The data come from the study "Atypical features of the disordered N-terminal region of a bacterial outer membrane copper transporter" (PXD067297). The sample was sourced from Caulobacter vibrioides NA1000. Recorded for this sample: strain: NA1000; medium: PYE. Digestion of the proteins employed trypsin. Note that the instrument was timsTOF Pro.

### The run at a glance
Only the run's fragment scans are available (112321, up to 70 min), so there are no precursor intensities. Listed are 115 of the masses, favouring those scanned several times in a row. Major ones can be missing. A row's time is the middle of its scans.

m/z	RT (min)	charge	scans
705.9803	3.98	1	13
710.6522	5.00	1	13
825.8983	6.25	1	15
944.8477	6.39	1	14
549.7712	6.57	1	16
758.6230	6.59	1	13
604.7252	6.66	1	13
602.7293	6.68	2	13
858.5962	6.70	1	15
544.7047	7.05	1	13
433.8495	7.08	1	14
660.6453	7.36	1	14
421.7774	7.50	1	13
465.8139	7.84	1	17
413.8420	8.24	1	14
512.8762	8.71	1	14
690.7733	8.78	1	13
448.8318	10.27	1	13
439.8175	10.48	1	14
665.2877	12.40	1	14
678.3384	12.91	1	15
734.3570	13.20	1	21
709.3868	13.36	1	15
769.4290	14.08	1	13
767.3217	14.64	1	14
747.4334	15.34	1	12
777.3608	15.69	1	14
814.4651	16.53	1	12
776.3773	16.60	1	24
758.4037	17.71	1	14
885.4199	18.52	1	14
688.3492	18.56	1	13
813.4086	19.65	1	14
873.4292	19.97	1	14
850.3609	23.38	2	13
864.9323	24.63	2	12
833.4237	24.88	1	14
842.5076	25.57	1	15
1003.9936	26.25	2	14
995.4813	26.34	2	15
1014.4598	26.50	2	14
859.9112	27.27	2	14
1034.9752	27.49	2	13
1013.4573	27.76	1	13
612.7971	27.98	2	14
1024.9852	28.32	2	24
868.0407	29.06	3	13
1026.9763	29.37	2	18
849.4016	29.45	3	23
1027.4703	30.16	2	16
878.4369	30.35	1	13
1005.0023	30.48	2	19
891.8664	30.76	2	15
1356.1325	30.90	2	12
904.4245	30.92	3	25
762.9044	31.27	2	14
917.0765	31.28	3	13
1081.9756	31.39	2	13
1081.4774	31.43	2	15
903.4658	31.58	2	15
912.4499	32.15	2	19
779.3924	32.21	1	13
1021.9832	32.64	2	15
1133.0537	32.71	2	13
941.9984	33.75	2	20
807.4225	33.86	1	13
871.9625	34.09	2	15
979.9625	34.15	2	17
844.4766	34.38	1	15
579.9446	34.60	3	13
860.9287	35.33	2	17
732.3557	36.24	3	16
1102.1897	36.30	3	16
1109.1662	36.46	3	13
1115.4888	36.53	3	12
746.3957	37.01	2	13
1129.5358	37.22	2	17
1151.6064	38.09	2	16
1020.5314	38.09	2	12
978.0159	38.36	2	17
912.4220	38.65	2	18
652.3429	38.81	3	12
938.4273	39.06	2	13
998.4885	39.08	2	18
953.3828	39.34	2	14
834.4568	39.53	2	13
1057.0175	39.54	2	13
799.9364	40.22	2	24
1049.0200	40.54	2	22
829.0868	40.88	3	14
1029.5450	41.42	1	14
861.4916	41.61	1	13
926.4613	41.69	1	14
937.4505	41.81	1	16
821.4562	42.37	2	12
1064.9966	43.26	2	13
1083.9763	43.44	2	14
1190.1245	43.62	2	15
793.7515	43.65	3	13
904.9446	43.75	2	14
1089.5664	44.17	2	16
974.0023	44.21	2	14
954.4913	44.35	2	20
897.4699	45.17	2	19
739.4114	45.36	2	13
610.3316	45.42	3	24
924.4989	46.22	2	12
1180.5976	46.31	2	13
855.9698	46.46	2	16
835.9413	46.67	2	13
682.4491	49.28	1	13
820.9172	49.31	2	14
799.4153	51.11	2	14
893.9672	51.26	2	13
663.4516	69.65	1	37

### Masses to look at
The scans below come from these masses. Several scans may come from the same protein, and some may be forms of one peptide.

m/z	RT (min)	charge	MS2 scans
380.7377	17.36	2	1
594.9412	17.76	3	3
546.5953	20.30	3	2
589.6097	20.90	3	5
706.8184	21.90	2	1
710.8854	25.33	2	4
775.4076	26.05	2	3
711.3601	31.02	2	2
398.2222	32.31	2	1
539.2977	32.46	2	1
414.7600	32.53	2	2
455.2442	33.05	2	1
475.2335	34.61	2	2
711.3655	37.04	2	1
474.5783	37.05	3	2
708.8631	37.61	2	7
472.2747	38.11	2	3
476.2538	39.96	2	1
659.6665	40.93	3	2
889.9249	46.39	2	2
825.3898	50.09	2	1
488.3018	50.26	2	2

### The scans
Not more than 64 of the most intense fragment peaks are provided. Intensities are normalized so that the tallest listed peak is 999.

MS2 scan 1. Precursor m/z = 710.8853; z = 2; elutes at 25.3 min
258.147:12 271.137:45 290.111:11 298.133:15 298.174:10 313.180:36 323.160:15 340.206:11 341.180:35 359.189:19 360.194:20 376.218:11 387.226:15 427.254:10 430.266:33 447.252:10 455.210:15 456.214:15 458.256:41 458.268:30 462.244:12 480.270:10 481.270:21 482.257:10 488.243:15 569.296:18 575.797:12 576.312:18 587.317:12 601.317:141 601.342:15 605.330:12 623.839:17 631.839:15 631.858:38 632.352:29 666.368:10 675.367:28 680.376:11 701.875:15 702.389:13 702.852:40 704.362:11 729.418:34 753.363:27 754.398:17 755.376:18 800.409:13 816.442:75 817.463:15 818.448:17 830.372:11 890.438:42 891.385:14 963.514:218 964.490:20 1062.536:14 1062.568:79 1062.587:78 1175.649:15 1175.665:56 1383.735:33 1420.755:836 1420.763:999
Fragment matches:
- y5, 601.317
- y6 +K, 729.418
- y7 +S, 816.442
- y8 +F, 963.514
- y8^2, 482.257
- y9 +V, 1062.587
- y10 +I, 1175.665
- y11^2 +S, 631.858
- y12^2 +S, 675.367
- b4, 359.189
- b5 +V, 458.256
- b6 +F, 605.330
- y2-H2O, 258.147
- y12-H2O^2, 666.368
- b4-H2O, 341.180
- b6-H2O, 587.317
- a5, 430.266
- p-H2O^2, 701.875
- p, 1420.763
- internal SSIV, 387.226
- internal PEVE, 455.210
Matches:
- ASSIVFSKPEVEK (confident, 99%)

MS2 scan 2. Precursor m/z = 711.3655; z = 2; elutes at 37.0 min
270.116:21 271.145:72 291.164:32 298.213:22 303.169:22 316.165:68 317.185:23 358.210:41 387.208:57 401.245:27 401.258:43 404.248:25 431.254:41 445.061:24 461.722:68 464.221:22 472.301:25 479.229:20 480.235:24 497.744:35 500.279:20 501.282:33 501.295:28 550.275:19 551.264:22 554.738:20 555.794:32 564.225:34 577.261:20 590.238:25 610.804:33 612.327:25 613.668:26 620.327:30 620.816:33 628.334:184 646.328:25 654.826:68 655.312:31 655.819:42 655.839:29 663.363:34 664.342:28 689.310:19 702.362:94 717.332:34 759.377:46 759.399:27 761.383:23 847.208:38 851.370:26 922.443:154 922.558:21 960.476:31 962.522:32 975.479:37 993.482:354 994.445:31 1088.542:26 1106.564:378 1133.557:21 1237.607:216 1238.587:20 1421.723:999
Fragment matches:
- y3 +GSK, 291.164
- y4 +L, 404.248
- y6 +HS, 628.334
- y7 +M, 759.377
- y8 +Y, 922.443
- y8^2, 461.722
- y9 +A, 993.482
- y10 +I, 1106.564
- y11 +M, 1237.607
- y12^2 +A, 654.826
- b3 +IAM, 316.165
- b6 +IAY, 663.363
- y9-H2O, 975.479
- y10-H2O, 1088.542
- y11-NH3^2, 610.804
- p-H2O^2, 702.362
- p, 1421.723
- internal MIAY, 479.229
Matches:
- IAMIAYMHSLGSK (confident, 99%)

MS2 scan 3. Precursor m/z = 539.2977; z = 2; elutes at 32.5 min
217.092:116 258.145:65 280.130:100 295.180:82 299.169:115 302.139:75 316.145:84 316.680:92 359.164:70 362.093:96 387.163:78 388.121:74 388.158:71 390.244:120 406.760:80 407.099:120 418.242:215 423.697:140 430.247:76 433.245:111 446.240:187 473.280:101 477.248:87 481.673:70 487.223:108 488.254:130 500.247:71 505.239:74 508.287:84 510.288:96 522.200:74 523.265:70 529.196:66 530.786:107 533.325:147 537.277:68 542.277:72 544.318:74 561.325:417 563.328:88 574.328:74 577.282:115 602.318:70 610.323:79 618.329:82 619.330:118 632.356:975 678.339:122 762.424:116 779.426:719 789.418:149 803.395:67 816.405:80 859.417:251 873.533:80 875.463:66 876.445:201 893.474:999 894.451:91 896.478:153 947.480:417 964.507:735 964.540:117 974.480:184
Fragment matches:
- y5, 561.325
- y6 +A, 632.356
- y6^2, 316.680
- y7 +F, 779.426
- y8 +N, 893.474
- y9 +A, 964.507
- b3 +LAN, 299.169
- b4 +F, 446.240
- y2-H2O, 258.145
- y8-H2O, 875.463
- y8-NH3, 876.445
- y9-NH3, 947.480
- b5-NH3, 500.247
- a4, 418.242
- p-NH3^2, 530.786
Matches:
- LANFAATLEK (confident, 99%)

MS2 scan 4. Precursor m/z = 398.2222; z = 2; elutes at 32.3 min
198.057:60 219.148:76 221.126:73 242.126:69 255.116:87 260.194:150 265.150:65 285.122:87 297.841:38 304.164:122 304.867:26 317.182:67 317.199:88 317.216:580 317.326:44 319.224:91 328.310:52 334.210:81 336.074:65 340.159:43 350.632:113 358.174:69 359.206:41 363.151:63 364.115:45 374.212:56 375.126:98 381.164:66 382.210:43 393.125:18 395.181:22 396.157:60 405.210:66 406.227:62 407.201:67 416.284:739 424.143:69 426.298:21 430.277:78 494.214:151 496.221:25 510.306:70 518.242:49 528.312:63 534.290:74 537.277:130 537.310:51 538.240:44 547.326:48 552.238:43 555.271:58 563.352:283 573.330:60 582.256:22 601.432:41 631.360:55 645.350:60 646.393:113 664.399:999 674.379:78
Fragment matches:
- y2 +LK, 260.194
- y3 +G, 317.216
- y4 +V, 416.284
- y5 +F, 563.352
- y6 +T, 664.399
- y6-H2O, 646.393
- b5-H2O, 518.242
- internal FVG, 304.164
- internal TFVG, 405.210
Matches:
- MTFVGLK (confident, 99%)

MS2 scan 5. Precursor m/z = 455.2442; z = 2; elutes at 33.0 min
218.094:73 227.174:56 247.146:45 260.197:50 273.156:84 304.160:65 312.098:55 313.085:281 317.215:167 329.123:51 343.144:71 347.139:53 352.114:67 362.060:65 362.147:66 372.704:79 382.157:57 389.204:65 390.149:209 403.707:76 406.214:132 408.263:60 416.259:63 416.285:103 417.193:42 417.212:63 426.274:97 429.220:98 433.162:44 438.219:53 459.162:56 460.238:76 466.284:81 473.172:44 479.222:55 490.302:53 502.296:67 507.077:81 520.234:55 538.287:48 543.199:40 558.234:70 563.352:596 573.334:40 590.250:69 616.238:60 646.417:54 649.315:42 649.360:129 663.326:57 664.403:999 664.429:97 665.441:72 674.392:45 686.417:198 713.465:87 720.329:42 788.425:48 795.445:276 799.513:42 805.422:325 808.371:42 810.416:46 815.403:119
Against scan 4, this peptide measures about 114.04 Da heavier. The peaks in common include scan 4's y2, y3, y4, y5 and y6.
Fragment matches:
- y2 +LK, 260.197
- y3 +G, 317.215
- y4 +V, 416.285
- y5 +F, 563.352
- y6 +T, 664.403
- y7 +M, 795.445
- b3 +NMT, 347.139
- b3-H2O, 329.123
- a2, 218.094
Matches:
- NMTFVGLK (confident, 99%)

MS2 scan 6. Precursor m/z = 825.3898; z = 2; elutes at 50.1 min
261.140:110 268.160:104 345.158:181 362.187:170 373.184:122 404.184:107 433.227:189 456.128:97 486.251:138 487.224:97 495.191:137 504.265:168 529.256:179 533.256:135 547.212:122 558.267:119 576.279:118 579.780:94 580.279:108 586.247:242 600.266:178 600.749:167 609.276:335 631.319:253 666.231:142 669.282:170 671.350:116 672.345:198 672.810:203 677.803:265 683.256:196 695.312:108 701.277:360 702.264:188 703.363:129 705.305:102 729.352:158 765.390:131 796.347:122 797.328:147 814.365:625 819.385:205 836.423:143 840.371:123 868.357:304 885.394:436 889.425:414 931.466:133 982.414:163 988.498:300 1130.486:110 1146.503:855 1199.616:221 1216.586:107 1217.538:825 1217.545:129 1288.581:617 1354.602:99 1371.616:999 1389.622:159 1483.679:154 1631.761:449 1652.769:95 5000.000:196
Fragment matches:
- y2 +LE, 261.140
- y3 +T, 362.187
- y4 +A, 433.227
- y5 +A, 504.265
- y7 +NF, 765.390
- y8 +A, 836.423
- b5, 586.247
- b6 +D, 701.277
- b7 +L, 814.365
- b8 +A, 885.394
- b10 +NF, 1146.503
- b11 +A, 1217.545
- b12 +A, 1288.581
- b13 +T, 1389.622
- y5-H2O, 486.251
- y8-NH3, 819.385
- b6-H2O, 683.256
- b7-H2O, 796.347
- b7-NH3, 797.328
- b8-NH3, 868.357
- b9-NH3, 982.414
- b13-H2O, 1371.616
Matches:
- LDDNQDLANFAATLE (confident, 99%)

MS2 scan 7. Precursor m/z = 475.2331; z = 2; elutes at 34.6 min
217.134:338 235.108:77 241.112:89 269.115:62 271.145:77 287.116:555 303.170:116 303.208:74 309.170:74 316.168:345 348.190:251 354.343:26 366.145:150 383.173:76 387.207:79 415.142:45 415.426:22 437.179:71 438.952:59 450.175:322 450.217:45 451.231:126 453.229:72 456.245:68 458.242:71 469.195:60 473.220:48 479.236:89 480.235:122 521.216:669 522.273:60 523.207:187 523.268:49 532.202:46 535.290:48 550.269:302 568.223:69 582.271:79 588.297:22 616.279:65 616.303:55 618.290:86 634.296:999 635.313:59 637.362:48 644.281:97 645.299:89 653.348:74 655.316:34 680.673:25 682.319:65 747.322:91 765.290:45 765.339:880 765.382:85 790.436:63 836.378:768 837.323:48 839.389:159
Relative to scan 2, the neutral mass is about 472.26 Da lighter. Shared peaks include scan 2's b3. Moved by the same mass: scan 2's y7 to 287.116 (y2 here), y8 to 450.175 (y3 here), y9 to 521.216 (y4 here), y10 to 634.296 (y5 here), y11 to 765.339 (y6 here).
Fragment matches:
- y2 +MH, 287.116
- y3 +Y, 450.175
- y4 +A, 521.216
- y5 +I, 634.296
- y6 +M, 765.339
- y6^2, 383.173
- y7 +A, 836.378
- b3 +IAM, 316.168
- internal AY, 235.108
- internal IAY, 348.190
- internal AYM, 366.145
- internal AMIA, 387.207
Matches:
- IAMIAYMH (confident, 99%)

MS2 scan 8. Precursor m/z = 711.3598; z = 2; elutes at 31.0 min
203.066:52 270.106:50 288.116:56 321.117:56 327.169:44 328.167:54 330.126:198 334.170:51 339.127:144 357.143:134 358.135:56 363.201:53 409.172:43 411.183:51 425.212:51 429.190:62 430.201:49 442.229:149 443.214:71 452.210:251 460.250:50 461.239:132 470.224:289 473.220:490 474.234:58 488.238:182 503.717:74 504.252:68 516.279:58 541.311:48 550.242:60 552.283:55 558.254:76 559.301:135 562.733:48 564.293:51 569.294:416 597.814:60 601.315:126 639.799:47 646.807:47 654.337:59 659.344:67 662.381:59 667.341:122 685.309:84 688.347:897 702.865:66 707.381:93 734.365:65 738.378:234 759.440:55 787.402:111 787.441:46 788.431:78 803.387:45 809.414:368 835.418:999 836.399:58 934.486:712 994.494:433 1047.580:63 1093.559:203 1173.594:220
Fragment matches:
- y4, 473.220
- y5 +K, 601.315
- y6 +S, 688.347
- y7 +F, 835.418
- y8 +V, 934.486
- y9 +I, 1047.580
- b3 +EAS, 288.116
- b5 +SI, 488.238
- b7 +VF, 734.365
- y10-NH3^2, 559.301
- b3-H2O, 270.106
- b4-H2O, 357.143
- b5-H2O, 470.224
- b6-H2O, 569.294
- b8-H2O, 803.387
- internal FSK, 363.201
- internal SKPE, 442.229
- internal FSKP, 460.250
Matches:
- EASSIVFSKPEVE (confident, 99%)

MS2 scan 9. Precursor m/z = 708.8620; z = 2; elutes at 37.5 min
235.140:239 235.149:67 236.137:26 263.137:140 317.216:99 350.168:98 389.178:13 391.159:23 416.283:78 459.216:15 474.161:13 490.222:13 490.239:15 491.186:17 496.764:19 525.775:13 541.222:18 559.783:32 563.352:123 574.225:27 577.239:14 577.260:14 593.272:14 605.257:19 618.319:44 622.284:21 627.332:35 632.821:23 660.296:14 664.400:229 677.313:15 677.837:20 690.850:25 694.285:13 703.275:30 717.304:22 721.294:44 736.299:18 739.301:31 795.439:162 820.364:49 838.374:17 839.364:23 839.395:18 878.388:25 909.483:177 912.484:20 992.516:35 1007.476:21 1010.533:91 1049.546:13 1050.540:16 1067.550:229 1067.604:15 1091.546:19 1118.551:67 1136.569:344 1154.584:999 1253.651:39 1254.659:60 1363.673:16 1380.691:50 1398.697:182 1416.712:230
Against scan 5, this peptide measures about 507.24 Da heavier. The peaks in common include scan 5's y3, y4, y5, y6 and y7.
Fragment matches:
- y3 +GLK, 317.216
- y4 +V, 416.283
- y5 +F, 563.352
- y6 +T, 664.400
- y7 +M, 795.439
- y8 +N, 909.483
- y9 +T, 1010.533
- y10 +G, 1067.550
- y11 +S, 1154.584
- y12 +V, 1253.651
- y12^2, 627.332
- b2 +YV, 263.137
- b3 +S, 350.168
- b6 +GTN, 622.284
- y9-H2O, 992.516
- y9-H2O^2, 496.764
- y10-H2O, 1049.546
- y11-H2O, 1136.569
- y12-H2O^2, 618.319
- b4-H2O, 389.178
- b5-H2O, 490.222
- b6-NH3, 605.257
- b7-NH3, 736.299
- a2, 235.140
- p, 1416.712
- y10-H2O isotope, 1050.540
Matches:
- YVSGTNMTFVGLK (confident, 99%)

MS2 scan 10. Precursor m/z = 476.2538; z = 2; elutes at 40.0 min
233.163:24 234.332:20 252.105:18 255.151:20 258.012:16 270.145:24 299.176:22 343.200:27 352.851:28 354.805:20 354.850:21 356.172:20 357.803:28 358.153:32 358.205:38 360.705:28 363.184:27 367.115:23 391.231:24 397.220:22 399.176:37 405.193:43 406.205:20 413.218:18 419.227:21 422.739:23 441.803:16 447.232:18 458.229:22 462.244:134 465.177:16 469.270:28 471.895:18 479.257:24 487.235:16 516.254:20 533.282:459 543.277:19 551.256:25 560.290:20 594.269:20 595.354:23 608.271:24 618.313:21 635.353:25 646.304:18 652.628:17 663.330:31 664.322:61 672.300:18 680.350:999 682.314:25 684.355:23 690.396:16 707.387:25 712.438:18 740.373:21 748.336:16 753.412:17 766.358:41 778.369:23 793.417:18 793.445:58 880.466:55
Fragment matches:
- y3 +WTR, 462.244
- y4 +A, 533.282
- y5 +F, 680.350
- y6^2 +I, 397.220
- y7 +S, 880.466
- b4, 419.227
- y4-NH3, 516.254
- a4, 391.231
- internal FAW, 405.193
Matches:
- ASIFAWTR (confident, 99%)

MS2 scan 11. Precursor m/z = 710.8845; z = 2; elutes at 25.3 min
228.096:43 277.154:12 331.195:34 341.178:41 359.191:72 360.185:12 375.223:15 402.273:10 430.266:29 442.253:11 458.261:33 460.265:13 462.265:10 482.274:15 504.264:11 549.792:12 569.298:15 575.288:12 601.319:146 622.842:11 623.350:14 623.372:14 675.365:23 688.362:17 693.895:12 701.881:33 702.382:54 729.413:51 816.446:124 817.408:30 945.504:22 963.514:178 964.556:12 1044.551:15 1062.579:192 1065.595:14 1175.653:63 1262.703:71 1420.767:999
Same precursor as scan 1 and at about the same time. The peaks in common include scan 1's b5, y5, y6, y7, y8, y9, y10 and y12^2.
Fragment matches:
- y3 +VEK, 375.223
- y4 +E, 504.264
- y5 +P, 601.319
- y6 +K, 729.413
- y7 +S, 816.446
- y8 +F, 963.514
- y9 +V, 1062.579
- y10 +I, 1175.653
- y11 +S, 1262.703
- y12^2 +S, 675.365
- b4, 359.191
- b5 +V, 458.261
- y8-H2O, 945.504
- y11-H2O^2, 622.842
- y11-NH3^2, 623.350
- b3-H2O, 228.096
- b4-H2O, 341.178
- a4, 331.195
- a5, 430.266
- p-H2O^2, 701.881
- p-NH3^2, 702.382
- p, 1420.767
Matches:
- ASSIVFSKPEVEK (confident, 99%)

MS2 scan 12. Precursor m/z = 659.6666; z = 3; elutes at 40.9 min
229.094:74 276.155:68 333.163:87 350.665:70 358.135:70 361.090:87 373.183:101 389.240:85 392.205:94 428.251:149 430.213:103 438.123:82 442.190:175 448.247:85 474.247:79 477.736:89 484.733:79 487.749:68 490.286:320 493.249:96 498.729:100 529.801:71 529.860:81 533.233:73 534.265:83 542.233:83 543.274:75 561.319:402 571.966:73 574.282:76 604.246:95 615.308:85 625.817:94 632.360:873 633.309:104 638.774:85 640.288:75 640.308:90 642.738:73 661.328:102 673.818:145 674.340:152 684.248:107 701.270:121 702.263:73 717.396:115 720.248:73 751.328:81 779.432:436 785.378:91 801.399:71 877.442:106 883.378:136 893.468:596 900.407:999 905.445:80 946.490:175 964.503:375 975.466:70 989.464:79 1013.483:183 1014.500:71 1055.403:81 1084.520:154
Compared with scan 3, the neutral mass is about 899.40 Da heavier. Shared peaks include scan 3's y5, y6, y7, y8 and y9.
Fragment matches:
- y2 +EK, 276.155
- y3 +L, 389.240
- y4 +T, 490.286
- y5 +A, 561.319
- y6 +A, 632.360
- y7 +F, 779.432
- y8 +N, 893.468
- y9 +A, 964.503
- b4, 428.251
- b5 +D, 543.274
- b7 +NQ, 785.378
- b8 +D, 900.407
- b9 +L, 1013.483
- b10 +A, 1084.520
- y9-H2O, 946.490
- y9-NH3^2, 474.247
- b6-NH3, 640.288
- b8-NH3, 883.378
- b8-NH3^2, 442.190
- b9-NH3^2, 498.729
- internal DNQ, 358.135
Matches:
- AKLDDNQDLANFAATLEK (confident, 99%)

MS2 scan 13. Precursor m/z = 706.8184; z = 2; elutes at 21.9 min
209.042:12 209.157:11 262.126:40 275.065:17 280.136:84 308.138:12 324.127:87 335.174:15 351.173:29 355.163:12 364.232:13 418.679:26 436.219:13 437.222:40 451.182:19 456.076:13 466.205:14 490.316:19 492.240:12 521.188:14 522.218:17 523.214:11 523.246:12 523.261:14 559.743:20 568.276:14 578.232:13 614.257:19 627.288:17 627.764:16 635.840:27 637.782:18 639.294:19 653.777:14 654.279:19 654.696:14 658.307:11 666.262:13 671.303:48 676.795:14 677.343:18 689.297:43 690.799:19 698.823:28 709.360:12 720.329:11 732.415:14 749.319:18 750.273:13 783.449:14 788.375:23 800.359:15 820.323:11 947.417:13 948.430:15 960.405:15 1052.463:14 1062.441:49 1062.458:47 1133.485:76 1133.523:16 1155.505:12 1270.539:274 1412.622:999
Fragment matches:
- y3 +GMK, 335.174
- y4 +T, 436.219
- y5 +S, 523.261
- y7 +NY, 800.359
- y8 +F, 947.417
- y9 +D, 1062.458
- y10 +A, 1133.485
- y11 +H, 1270.539
- y12^2 +A, 671.303
- b3 +AAH, 280.136
- b4 +A, 351.173
- b5 +D, 466.205
- y9-NH3^2, 523.214
- b3-H2O, 262.126
- b7-H2O^2, 355.163
- p, 1412.622
- internal HAD, 324.127
Matches:
- AAHADFNYSTGMK (confident, 99%)

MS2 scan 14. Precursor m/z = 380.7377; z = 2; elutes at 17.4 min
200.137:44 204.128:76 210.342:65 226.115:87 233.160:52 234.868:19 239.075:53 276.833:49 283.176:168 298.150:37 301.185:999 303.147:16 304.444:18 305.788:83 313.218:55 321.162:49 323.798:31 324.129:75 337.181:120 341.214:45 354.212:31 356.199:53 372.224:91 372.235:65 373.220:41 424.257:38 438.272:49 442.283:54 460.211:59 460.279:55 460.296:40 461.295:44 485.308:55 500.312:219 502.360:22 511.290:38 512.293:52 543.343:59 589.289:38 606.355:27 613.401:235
Fragment matches:
- y3 +PGK, 301.185
- y4 +A, 372.224
- y5 +K, 500.312
- y6 +L, 613.401
- b4, 460.296
- y3-H2O, 283.176
- y4-H2O, 354.212
- b4-H2O, 442.283
- a2, 233.160
- internal KA, 200.137
Matches:
- FLKAPGK (confident, 98%)

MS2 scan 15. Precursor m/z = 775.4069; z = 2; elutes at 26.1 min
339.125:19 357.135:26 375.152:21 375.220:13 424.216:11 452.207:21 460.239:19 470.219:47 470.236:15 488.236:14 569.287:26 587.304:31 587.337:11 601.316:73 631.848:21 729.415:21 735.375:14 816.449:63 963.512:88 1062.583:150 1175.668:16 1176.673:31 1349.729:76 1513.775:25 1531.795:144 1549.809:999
Compared with scan 8, the neutral mass is about 128.09 Da heavier. The peaks in common include scan 8's b5. Shifted by that mass: that scan's y4 to 601.316 (y5 here), y5 to 729.415 (y6 here), y6 to 816.449 (y7 here), y7 to 963.512 (y8 here), y8 to 1062.583 (y9 here).
Fragment matches:
- y3 +VEK, 375.220
- y5 +PE, 601.316
- y6 +K, 729.415
- y7 +S, 816.449
- y8 +F, 963.512
- y9 +V, 1062.583
- y10 +I, 1175.668
- y11^2 +S, 631.848
- y12 +S, 1349.729
- b4, 375.152
- b5 +I, 488.236
- b6 +V, 587.304
- b4-H2O, 357.135
- b5-H2O, 470.219
- b6-H2O, 569.287
- a5, 460.239
- p, 1549.809
Matches:
- EASSIVFSKPEVEK (confident, 99%)

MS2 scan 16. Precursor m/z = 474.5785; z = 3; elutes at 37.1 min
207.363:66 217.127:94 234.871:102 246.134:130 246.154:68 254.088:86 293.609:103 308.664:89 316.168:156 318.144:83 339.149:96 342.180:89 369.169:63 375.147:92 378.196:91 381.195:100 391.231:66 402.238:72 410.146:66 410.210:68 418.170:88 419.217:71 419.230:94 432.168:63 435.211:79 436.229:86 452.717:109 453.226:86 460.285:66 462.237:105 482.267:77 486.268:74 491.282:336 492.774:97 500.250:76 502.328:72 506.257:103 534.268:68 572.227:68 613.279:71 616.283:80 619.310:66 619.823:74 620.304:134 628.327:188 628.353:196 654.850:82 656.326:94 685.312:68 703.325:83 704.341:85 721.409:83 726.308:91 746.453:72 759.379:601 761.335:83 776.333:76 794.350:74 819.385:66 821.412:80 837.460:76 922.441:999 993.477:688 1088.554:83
Same neutral mass as scan 2, in a different charge state and at about the same time. The peaks in common include scan 2's b3, y7, y8 and y9.
Fragment matches:
- y5, 491.282
- y7 +MH, 759.379
- y8 +Y, 922.441
- y9 +A, 993.477
- y11^2 +MI, 619.310
- b3 +IAM, 316.168
- y8-H2O^2, 452.717
- y10-H2O, 1088.554
- internal YMH, 432.168
Matches:
- IAMIAYMHSLGSK (confident, 99%)

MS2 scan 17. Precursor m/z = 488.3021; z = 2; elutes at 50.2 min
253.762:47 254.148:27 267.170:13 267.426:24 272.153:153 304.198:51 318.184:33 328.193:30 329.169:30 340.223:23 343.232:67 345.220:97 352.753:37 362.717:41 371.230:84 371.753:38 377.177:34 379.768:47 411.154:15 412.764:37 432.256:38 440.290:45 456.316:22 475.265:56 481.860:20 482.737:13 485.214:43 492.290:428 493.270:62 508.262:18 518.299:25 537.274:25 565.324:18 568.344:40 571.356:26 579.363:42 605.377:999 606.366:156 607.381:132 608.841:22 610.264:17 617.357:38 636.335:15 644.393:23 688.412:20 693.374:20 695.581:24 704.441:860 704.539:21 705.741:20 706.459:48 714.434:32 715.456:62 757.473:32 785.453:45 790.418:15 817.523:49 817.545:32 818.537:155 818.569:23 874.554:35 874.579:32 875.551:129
Fragment matches:
- y3 +GLR, 345.220
- y4 +F, 492.290
- y5 +I, 605.377
- y6 +V, 704.441
- y7 +L, 817.523
- y8 +G, 874.554
- b4, 371.230
- b7 +IFG, 688.412
- y3-NH3, 328.193
- y4-NH3, 475.265
- b3-H2O, 254.148
- a4, 343.232
Matches:
- TGLVIFGLR (confident, 99%)

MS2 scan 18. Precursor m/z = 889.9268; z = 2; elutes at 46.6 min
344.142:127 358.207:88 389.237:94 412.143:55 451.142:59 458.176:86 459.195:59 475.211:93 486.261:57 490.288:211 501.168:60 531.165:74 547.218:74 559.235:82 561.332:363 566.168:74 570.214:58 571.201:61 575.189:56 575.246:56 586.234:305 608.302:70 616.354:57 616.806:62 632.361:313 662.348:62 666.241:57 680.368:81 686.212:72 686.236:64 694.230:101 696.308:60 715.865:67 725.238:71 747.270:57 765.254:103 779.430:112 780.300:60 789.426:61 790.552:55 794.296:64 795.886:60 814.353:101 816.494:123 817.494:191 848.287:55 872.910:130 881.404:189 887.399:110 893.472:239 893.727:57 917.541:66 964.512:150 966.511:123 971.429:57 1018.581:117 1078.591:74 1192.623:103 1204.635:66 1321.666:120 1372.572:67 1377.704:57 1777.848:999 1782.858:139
Compared with scan 12, this peptide measures about 198.14 Da lighter. Shared peaks include that scan's y3, y4, y6, y7, y8 and y9.
Fragment matches:
- y3 +LEK, 389.237
- y4 +T, 490.288
- y6 +AA, 632.361
- y7 +F, 779.430
- y8 +N, 893.472
- y9 +A, 964.512
- y11 +DL, 1192.623
- y12 +Q(+0.98), 1321.666
- b3 +LDD, 344.142
Matches:
- LDDNQ(+0.98)DLANFAATLEK (leaning, 75%)
- LDDNQDLANFAATLEK with an M+1 precursor (doubtful, 25%)

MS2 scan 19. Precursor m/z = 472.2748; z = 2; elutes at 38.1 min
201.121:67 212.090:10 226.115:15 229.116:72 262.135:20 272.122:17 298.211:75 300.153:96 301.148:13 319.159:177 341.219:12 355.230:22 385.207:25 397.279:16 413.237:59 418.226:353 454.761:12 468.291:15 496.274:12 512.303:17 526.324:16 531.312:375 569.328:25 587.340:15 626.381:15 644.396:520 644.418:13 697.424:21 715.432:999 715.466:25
Fragment matches:
- y2 +DK, 262.135
- y3 +G, 319.159
- y4 +V, 418.226
- y5 +L, 531.312
- y6 +L, 644.396
- y7 +A, 715.432
- b2 +DL, 229.116
- b3 +A, 300.153
- b4 +L, 413.237
- b5 +L, 526.324
- y3-H2O, 301.148
- y6-H2O, 626.381
- y7-H2O, 697.424
- a2, 201.121
- internal VGD, 272.122
- internal LAL, 298.211
- internal LVGD, 385.207
- internal ALLV, 397.279
Matches:
- DLALLVGDK (confident, 99%)

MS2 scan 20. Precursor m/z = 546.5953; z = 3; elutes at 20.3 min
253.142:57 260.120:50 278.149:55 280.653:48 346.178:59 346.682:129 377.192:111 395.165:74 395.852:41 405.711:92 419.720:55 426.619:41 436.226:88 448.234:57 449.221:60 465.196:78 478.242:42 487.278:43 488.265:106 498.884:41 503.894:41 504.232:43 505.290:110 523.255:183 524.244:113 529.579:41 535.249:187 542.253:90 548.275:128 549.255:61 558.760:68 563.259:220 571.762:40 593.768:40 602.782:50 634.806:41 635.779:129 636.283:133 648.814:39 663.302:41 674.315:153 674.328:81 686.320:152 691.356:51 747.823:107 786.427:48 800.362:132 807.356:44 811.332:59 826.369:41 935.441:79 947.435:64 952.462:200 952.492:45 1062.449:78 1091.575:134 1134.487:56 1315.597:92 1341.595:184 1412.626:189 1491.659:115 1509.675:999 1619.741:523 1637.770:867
Compared with scan 13, this peptide measures about 225.14 Da heavier. Shared peaks include scan 13's y4, y5, y7, y8 and y9. Shifted by that mass: scan 13's b3 to 505.290 (b5 here), b5 to 691.356 (b7 here).
Fragment matches:
- y2 +MK, 278.149
- y4 +TG, 436.226
- y5 +S, 523.255
- y6 +Y, 686.320
- y7 +N, 800.362
- y8 +F, 947.435
- y9 +D, 1062.449
- y11^2 +HA, 635.779
- y12 +A, 1341.595
- y13 +A, 1412.626
- y14 +P, 1509.675
- b5, 505.290
- b7 +AD, 691.356
- b7^2, 346.178
- b8^2 +F, 419.720
- b9 +N, 952.462
- b14, 1491.659
- b5-H2O, 487.278
- b5-NH3, 488.265
- b7-NH3, 674.328
- b9-NH3, 935.441
- b10-H2O^2, 549.255
- p, 1637.770
- internal PAAH, 377.192
- internal PAAHA, 448.234
- internal PAAHAD, 563.259
- y11^2 isotope, 636.283
Matches:
- KPAAHADFNYSTGMK (confident, 99%)

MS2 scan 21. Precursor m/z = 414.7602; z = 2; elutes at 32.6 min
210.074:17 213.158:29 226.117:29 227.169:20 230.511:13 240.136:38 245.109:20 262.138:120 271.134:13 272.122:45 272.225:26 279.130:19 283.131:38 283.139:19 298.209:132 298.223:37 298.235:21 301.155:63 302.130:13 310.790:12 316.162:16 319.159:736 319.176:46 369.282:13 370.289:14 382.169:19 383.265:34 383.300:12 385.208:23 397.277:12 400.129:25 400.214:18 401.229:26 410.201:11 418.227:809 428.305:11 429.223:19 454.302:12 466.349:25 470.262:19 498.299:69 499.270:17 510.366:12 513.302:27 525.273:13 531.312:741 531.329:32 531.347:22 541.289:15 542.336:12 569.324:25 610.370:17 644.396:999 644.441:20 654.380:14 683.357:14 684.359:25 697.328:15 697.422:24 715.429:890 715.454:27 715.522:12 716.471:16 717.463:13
Relative to scan 19, this peptide measures about 115.03 Da lighter. Recurring here: that scan's y2, y3, y4, y5, y6 and y7. Moved by the same mass: scan 19's b4 to 298.209 (b3 here).
Fragment matches:
- y2 +DK, 262.138
- y3 +G, 319.159
- y4 +V, 418.227
- y5 +L, 531.312
- y6 +L, 644.396
- y7 +A, 715.429
- b3 +LAL, 298.209
- b5 +LV, 510.366
- y2-NH3, 245.109
- y3-NH3, 302.130
- y4-H2O, 400.214
- y5-H2O, 513.302
- y7-H2O, 697.422
- internal LV, 213.158
- internal VGD, 272.122
- internal LLVG, 383.265
- internal LVGD, 385.208
- internal ALLV, 397.277
Matches:
- LALLVGDK (confident, 99%)

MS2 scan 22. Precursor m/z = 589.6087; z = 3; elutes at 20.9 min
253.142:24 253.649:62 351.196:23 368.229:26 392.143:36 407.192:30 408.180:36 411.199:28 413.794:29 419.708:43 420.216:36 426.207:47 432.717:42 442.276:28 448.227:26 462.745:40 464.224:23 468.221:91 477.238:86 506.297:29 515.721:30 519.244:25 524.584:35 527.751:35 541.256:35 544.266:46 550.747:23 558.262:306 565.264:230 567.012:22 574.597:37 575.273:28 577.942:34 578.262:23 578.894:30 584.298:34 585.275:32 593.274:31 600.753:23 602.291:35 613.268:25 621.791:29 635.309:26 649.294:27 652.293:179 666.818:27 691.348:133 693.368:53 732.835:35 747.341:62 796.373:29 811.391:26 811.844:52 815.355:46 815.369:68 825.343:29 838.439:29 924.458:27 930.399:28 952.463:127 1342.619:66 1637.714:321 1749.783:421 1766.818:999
Relative to scan 20, this peptide measures about 129.04 Da heavier. Shared peaks include that scan's b7 and b9. Moved by the same mass: scan 20's y2 to 407.192 (y3 here), y4 to 565.264 (y5 here), y5 to 652.293 (y6 here), y6 to 815.355 (y7 here).
Fragment matches:
- y3 +MKE, 407.192
- y4 +G, 464.224
- y5 +T, 565.264
- y6 +S, 652.293
- y7 +Y, 815.355
- y7^2, 408.180
- b4, 368.229
- b5^2 +H, 253.142
- b7 +AD, 691.348
- b8^2 +F, 419.708
- b9 +N, 952.463
- b10^2 +Y, 558.262
- b4-NH3, 351.196
- b8-NH3^2, 411.199
- b9-NH3^2, 468.221
- b11-NH3^2, 593.274
- b13-H2O, 1342.619
- a9, 924.458
- internal PAAHA, 448.227
Matches:
- KPAAHADFNYSTGMKE (confident, 99%)

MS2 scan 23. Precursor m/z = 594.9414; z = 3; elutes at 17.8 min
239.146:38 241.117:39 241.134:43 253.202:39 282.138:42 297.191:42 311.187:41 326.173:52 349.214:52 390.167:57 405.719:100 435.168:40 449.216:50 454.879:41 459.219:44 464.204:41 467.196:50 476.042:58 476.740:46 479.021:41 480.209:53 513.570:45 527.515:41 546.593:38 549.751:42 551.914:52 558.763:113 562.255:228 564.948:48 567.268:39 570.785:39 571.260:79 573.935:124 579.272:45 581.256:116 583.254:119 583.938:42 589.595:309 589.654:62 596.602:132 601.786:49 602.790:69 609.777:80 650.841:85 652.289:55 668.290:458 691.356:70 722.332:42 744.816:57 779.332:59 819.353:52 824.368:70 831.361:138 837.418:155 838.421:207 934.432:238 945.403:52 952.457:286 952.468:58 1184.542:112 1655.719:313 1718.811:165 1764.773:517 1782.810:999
Compared with scan 22, this peptide measures about 16.00 Da heavier. The peaks in common include that scan's b7 and b9. Shifted by that mass: that scan's y5 to 581.256, y6 to 668.290, y7 to 831.361.
Fragment matches:
- y4, 480.209
- y5 +T, 581.256
- y6 +S, 668.290
- y7 +Y, 831.361
- y8 +N, 945.403
- y14^2, 779.332
- b3 +KPA, 297.191
- b7, 691.356
- b8 +F, 838.421
- b9 +N, 952.468
- b9^2, 476.740
- b11^2 +YS, 601.786
- y8-H2O^2, 464.204
- y15-NH3^2, 819.353
- b10-NH3^2, 549.751
- b11-H2O, 1184.542
- p, 1782.810
Matches:
- KPAAHADFNYSTGM(+15.99)KE (confident, 99%)

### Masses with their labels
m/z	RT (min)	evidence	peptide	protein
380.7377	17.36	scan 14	FLKAPGK	Cytochrome c2 (A0A0H3CC26)
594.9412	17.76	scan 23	KPAAHADFNYSTGM(+15.99)KE	Cytochrome c2 (A0A0H3CC26)
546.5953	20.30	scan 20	KPAAHADFNYSTGMK	Cytochrome c2 (A0A0H3CC26)
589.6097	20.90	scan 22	KPAAHADFNYSTGMKE	Cytochrome c2 (A0A0H3CC26)
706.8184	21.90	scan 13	AAHADFNYSTGMK	Cytochrome c2 (A0A0H3CC26)
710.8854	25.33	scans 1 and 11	ASSIVFSKPEVEK	Cytochrome c2 (A0A0H3CC26)
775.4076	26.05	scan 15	EASSIVFSKPEVEK	Cytochrome c2 (A0A0H3CC26)
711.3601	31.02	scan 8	EASSIVFSKPEVE	Cytochrome c2 (A0A0H3CC26)
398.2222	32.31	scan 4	MTFVGLK	Cytochrome c2 (A0A0H3CC26)
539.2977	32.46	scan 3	LANFAATLEK	Isocitrate dehydrogenase [NADP] (A0A0H3C9I5)
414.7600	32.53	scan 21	LALLVGDK	Isocitrate dehydrogenase [NADP] (A0A0H3C9I5)
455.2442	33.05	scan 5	NMTFVGLK	Cytochrome c2 (A0A0H3CC26)
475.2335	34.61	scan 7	IAMIAYMH	Cytochrome c2 (A0A0H3CC26)
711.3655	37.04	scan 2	IAMIAYMHSLGSK	Cytochrome c2 (A0A0H3CC26)
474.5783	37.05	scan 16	IAMIAYMHSLGSK	Cytochrome c2 (A0A0H3CC26)
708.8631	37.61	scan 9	YVSGTNMTFVGLK	Cytochrome c2 (A0A0H3CC26)
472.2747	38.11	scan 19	DLALLVGDK	Isocitrate dehydrogenase [NADP] (A0A0H3C9I5)
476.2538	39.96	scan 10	ASIFAWTR	Isocitrate dehydrogenase [NADP] (A0A0H3C9I5)
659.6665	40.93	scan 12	AKLDDNQDLANFAATLEK	Isocitrate dehydrogenase [NADP] (A0A0H3C9I5)
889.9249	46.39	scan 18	LDDNQ(+0.98)DLANFAATLEK (uncertain)	Isocitrate dehydrogenase [NADP] (A0A0H3C9I5)
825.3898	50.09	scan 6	LDDNQDLANFAATLE	Isocitrate dehydrogenase [NADP] (A0A0H3C9I5)
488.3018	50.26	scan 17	TGLVIFGLR	Cytochrome c2 (A0A0H3CC26)

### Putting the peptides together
- Scans 1, 2, 4, 5, 7, 8, 9, 11, 13, 14, 15, 16, 17, 20, 22 and 23: 13 peptides of Cytochrome c2 (CCNA_03030, A0A0H3CC26). These scans cover residues 16-38, 106-121, 137-156 and 162-174 of its 228 residues.
- Scans 3, 6, 10, 12, 18, 19 and 21: 7 peptides of Isocitrate dehydrogenase [NADP] (CCNA_02607, A0A0H3C9I5). These scans cover residues 329-336, 342-359 and 373-381 of its 403 residues.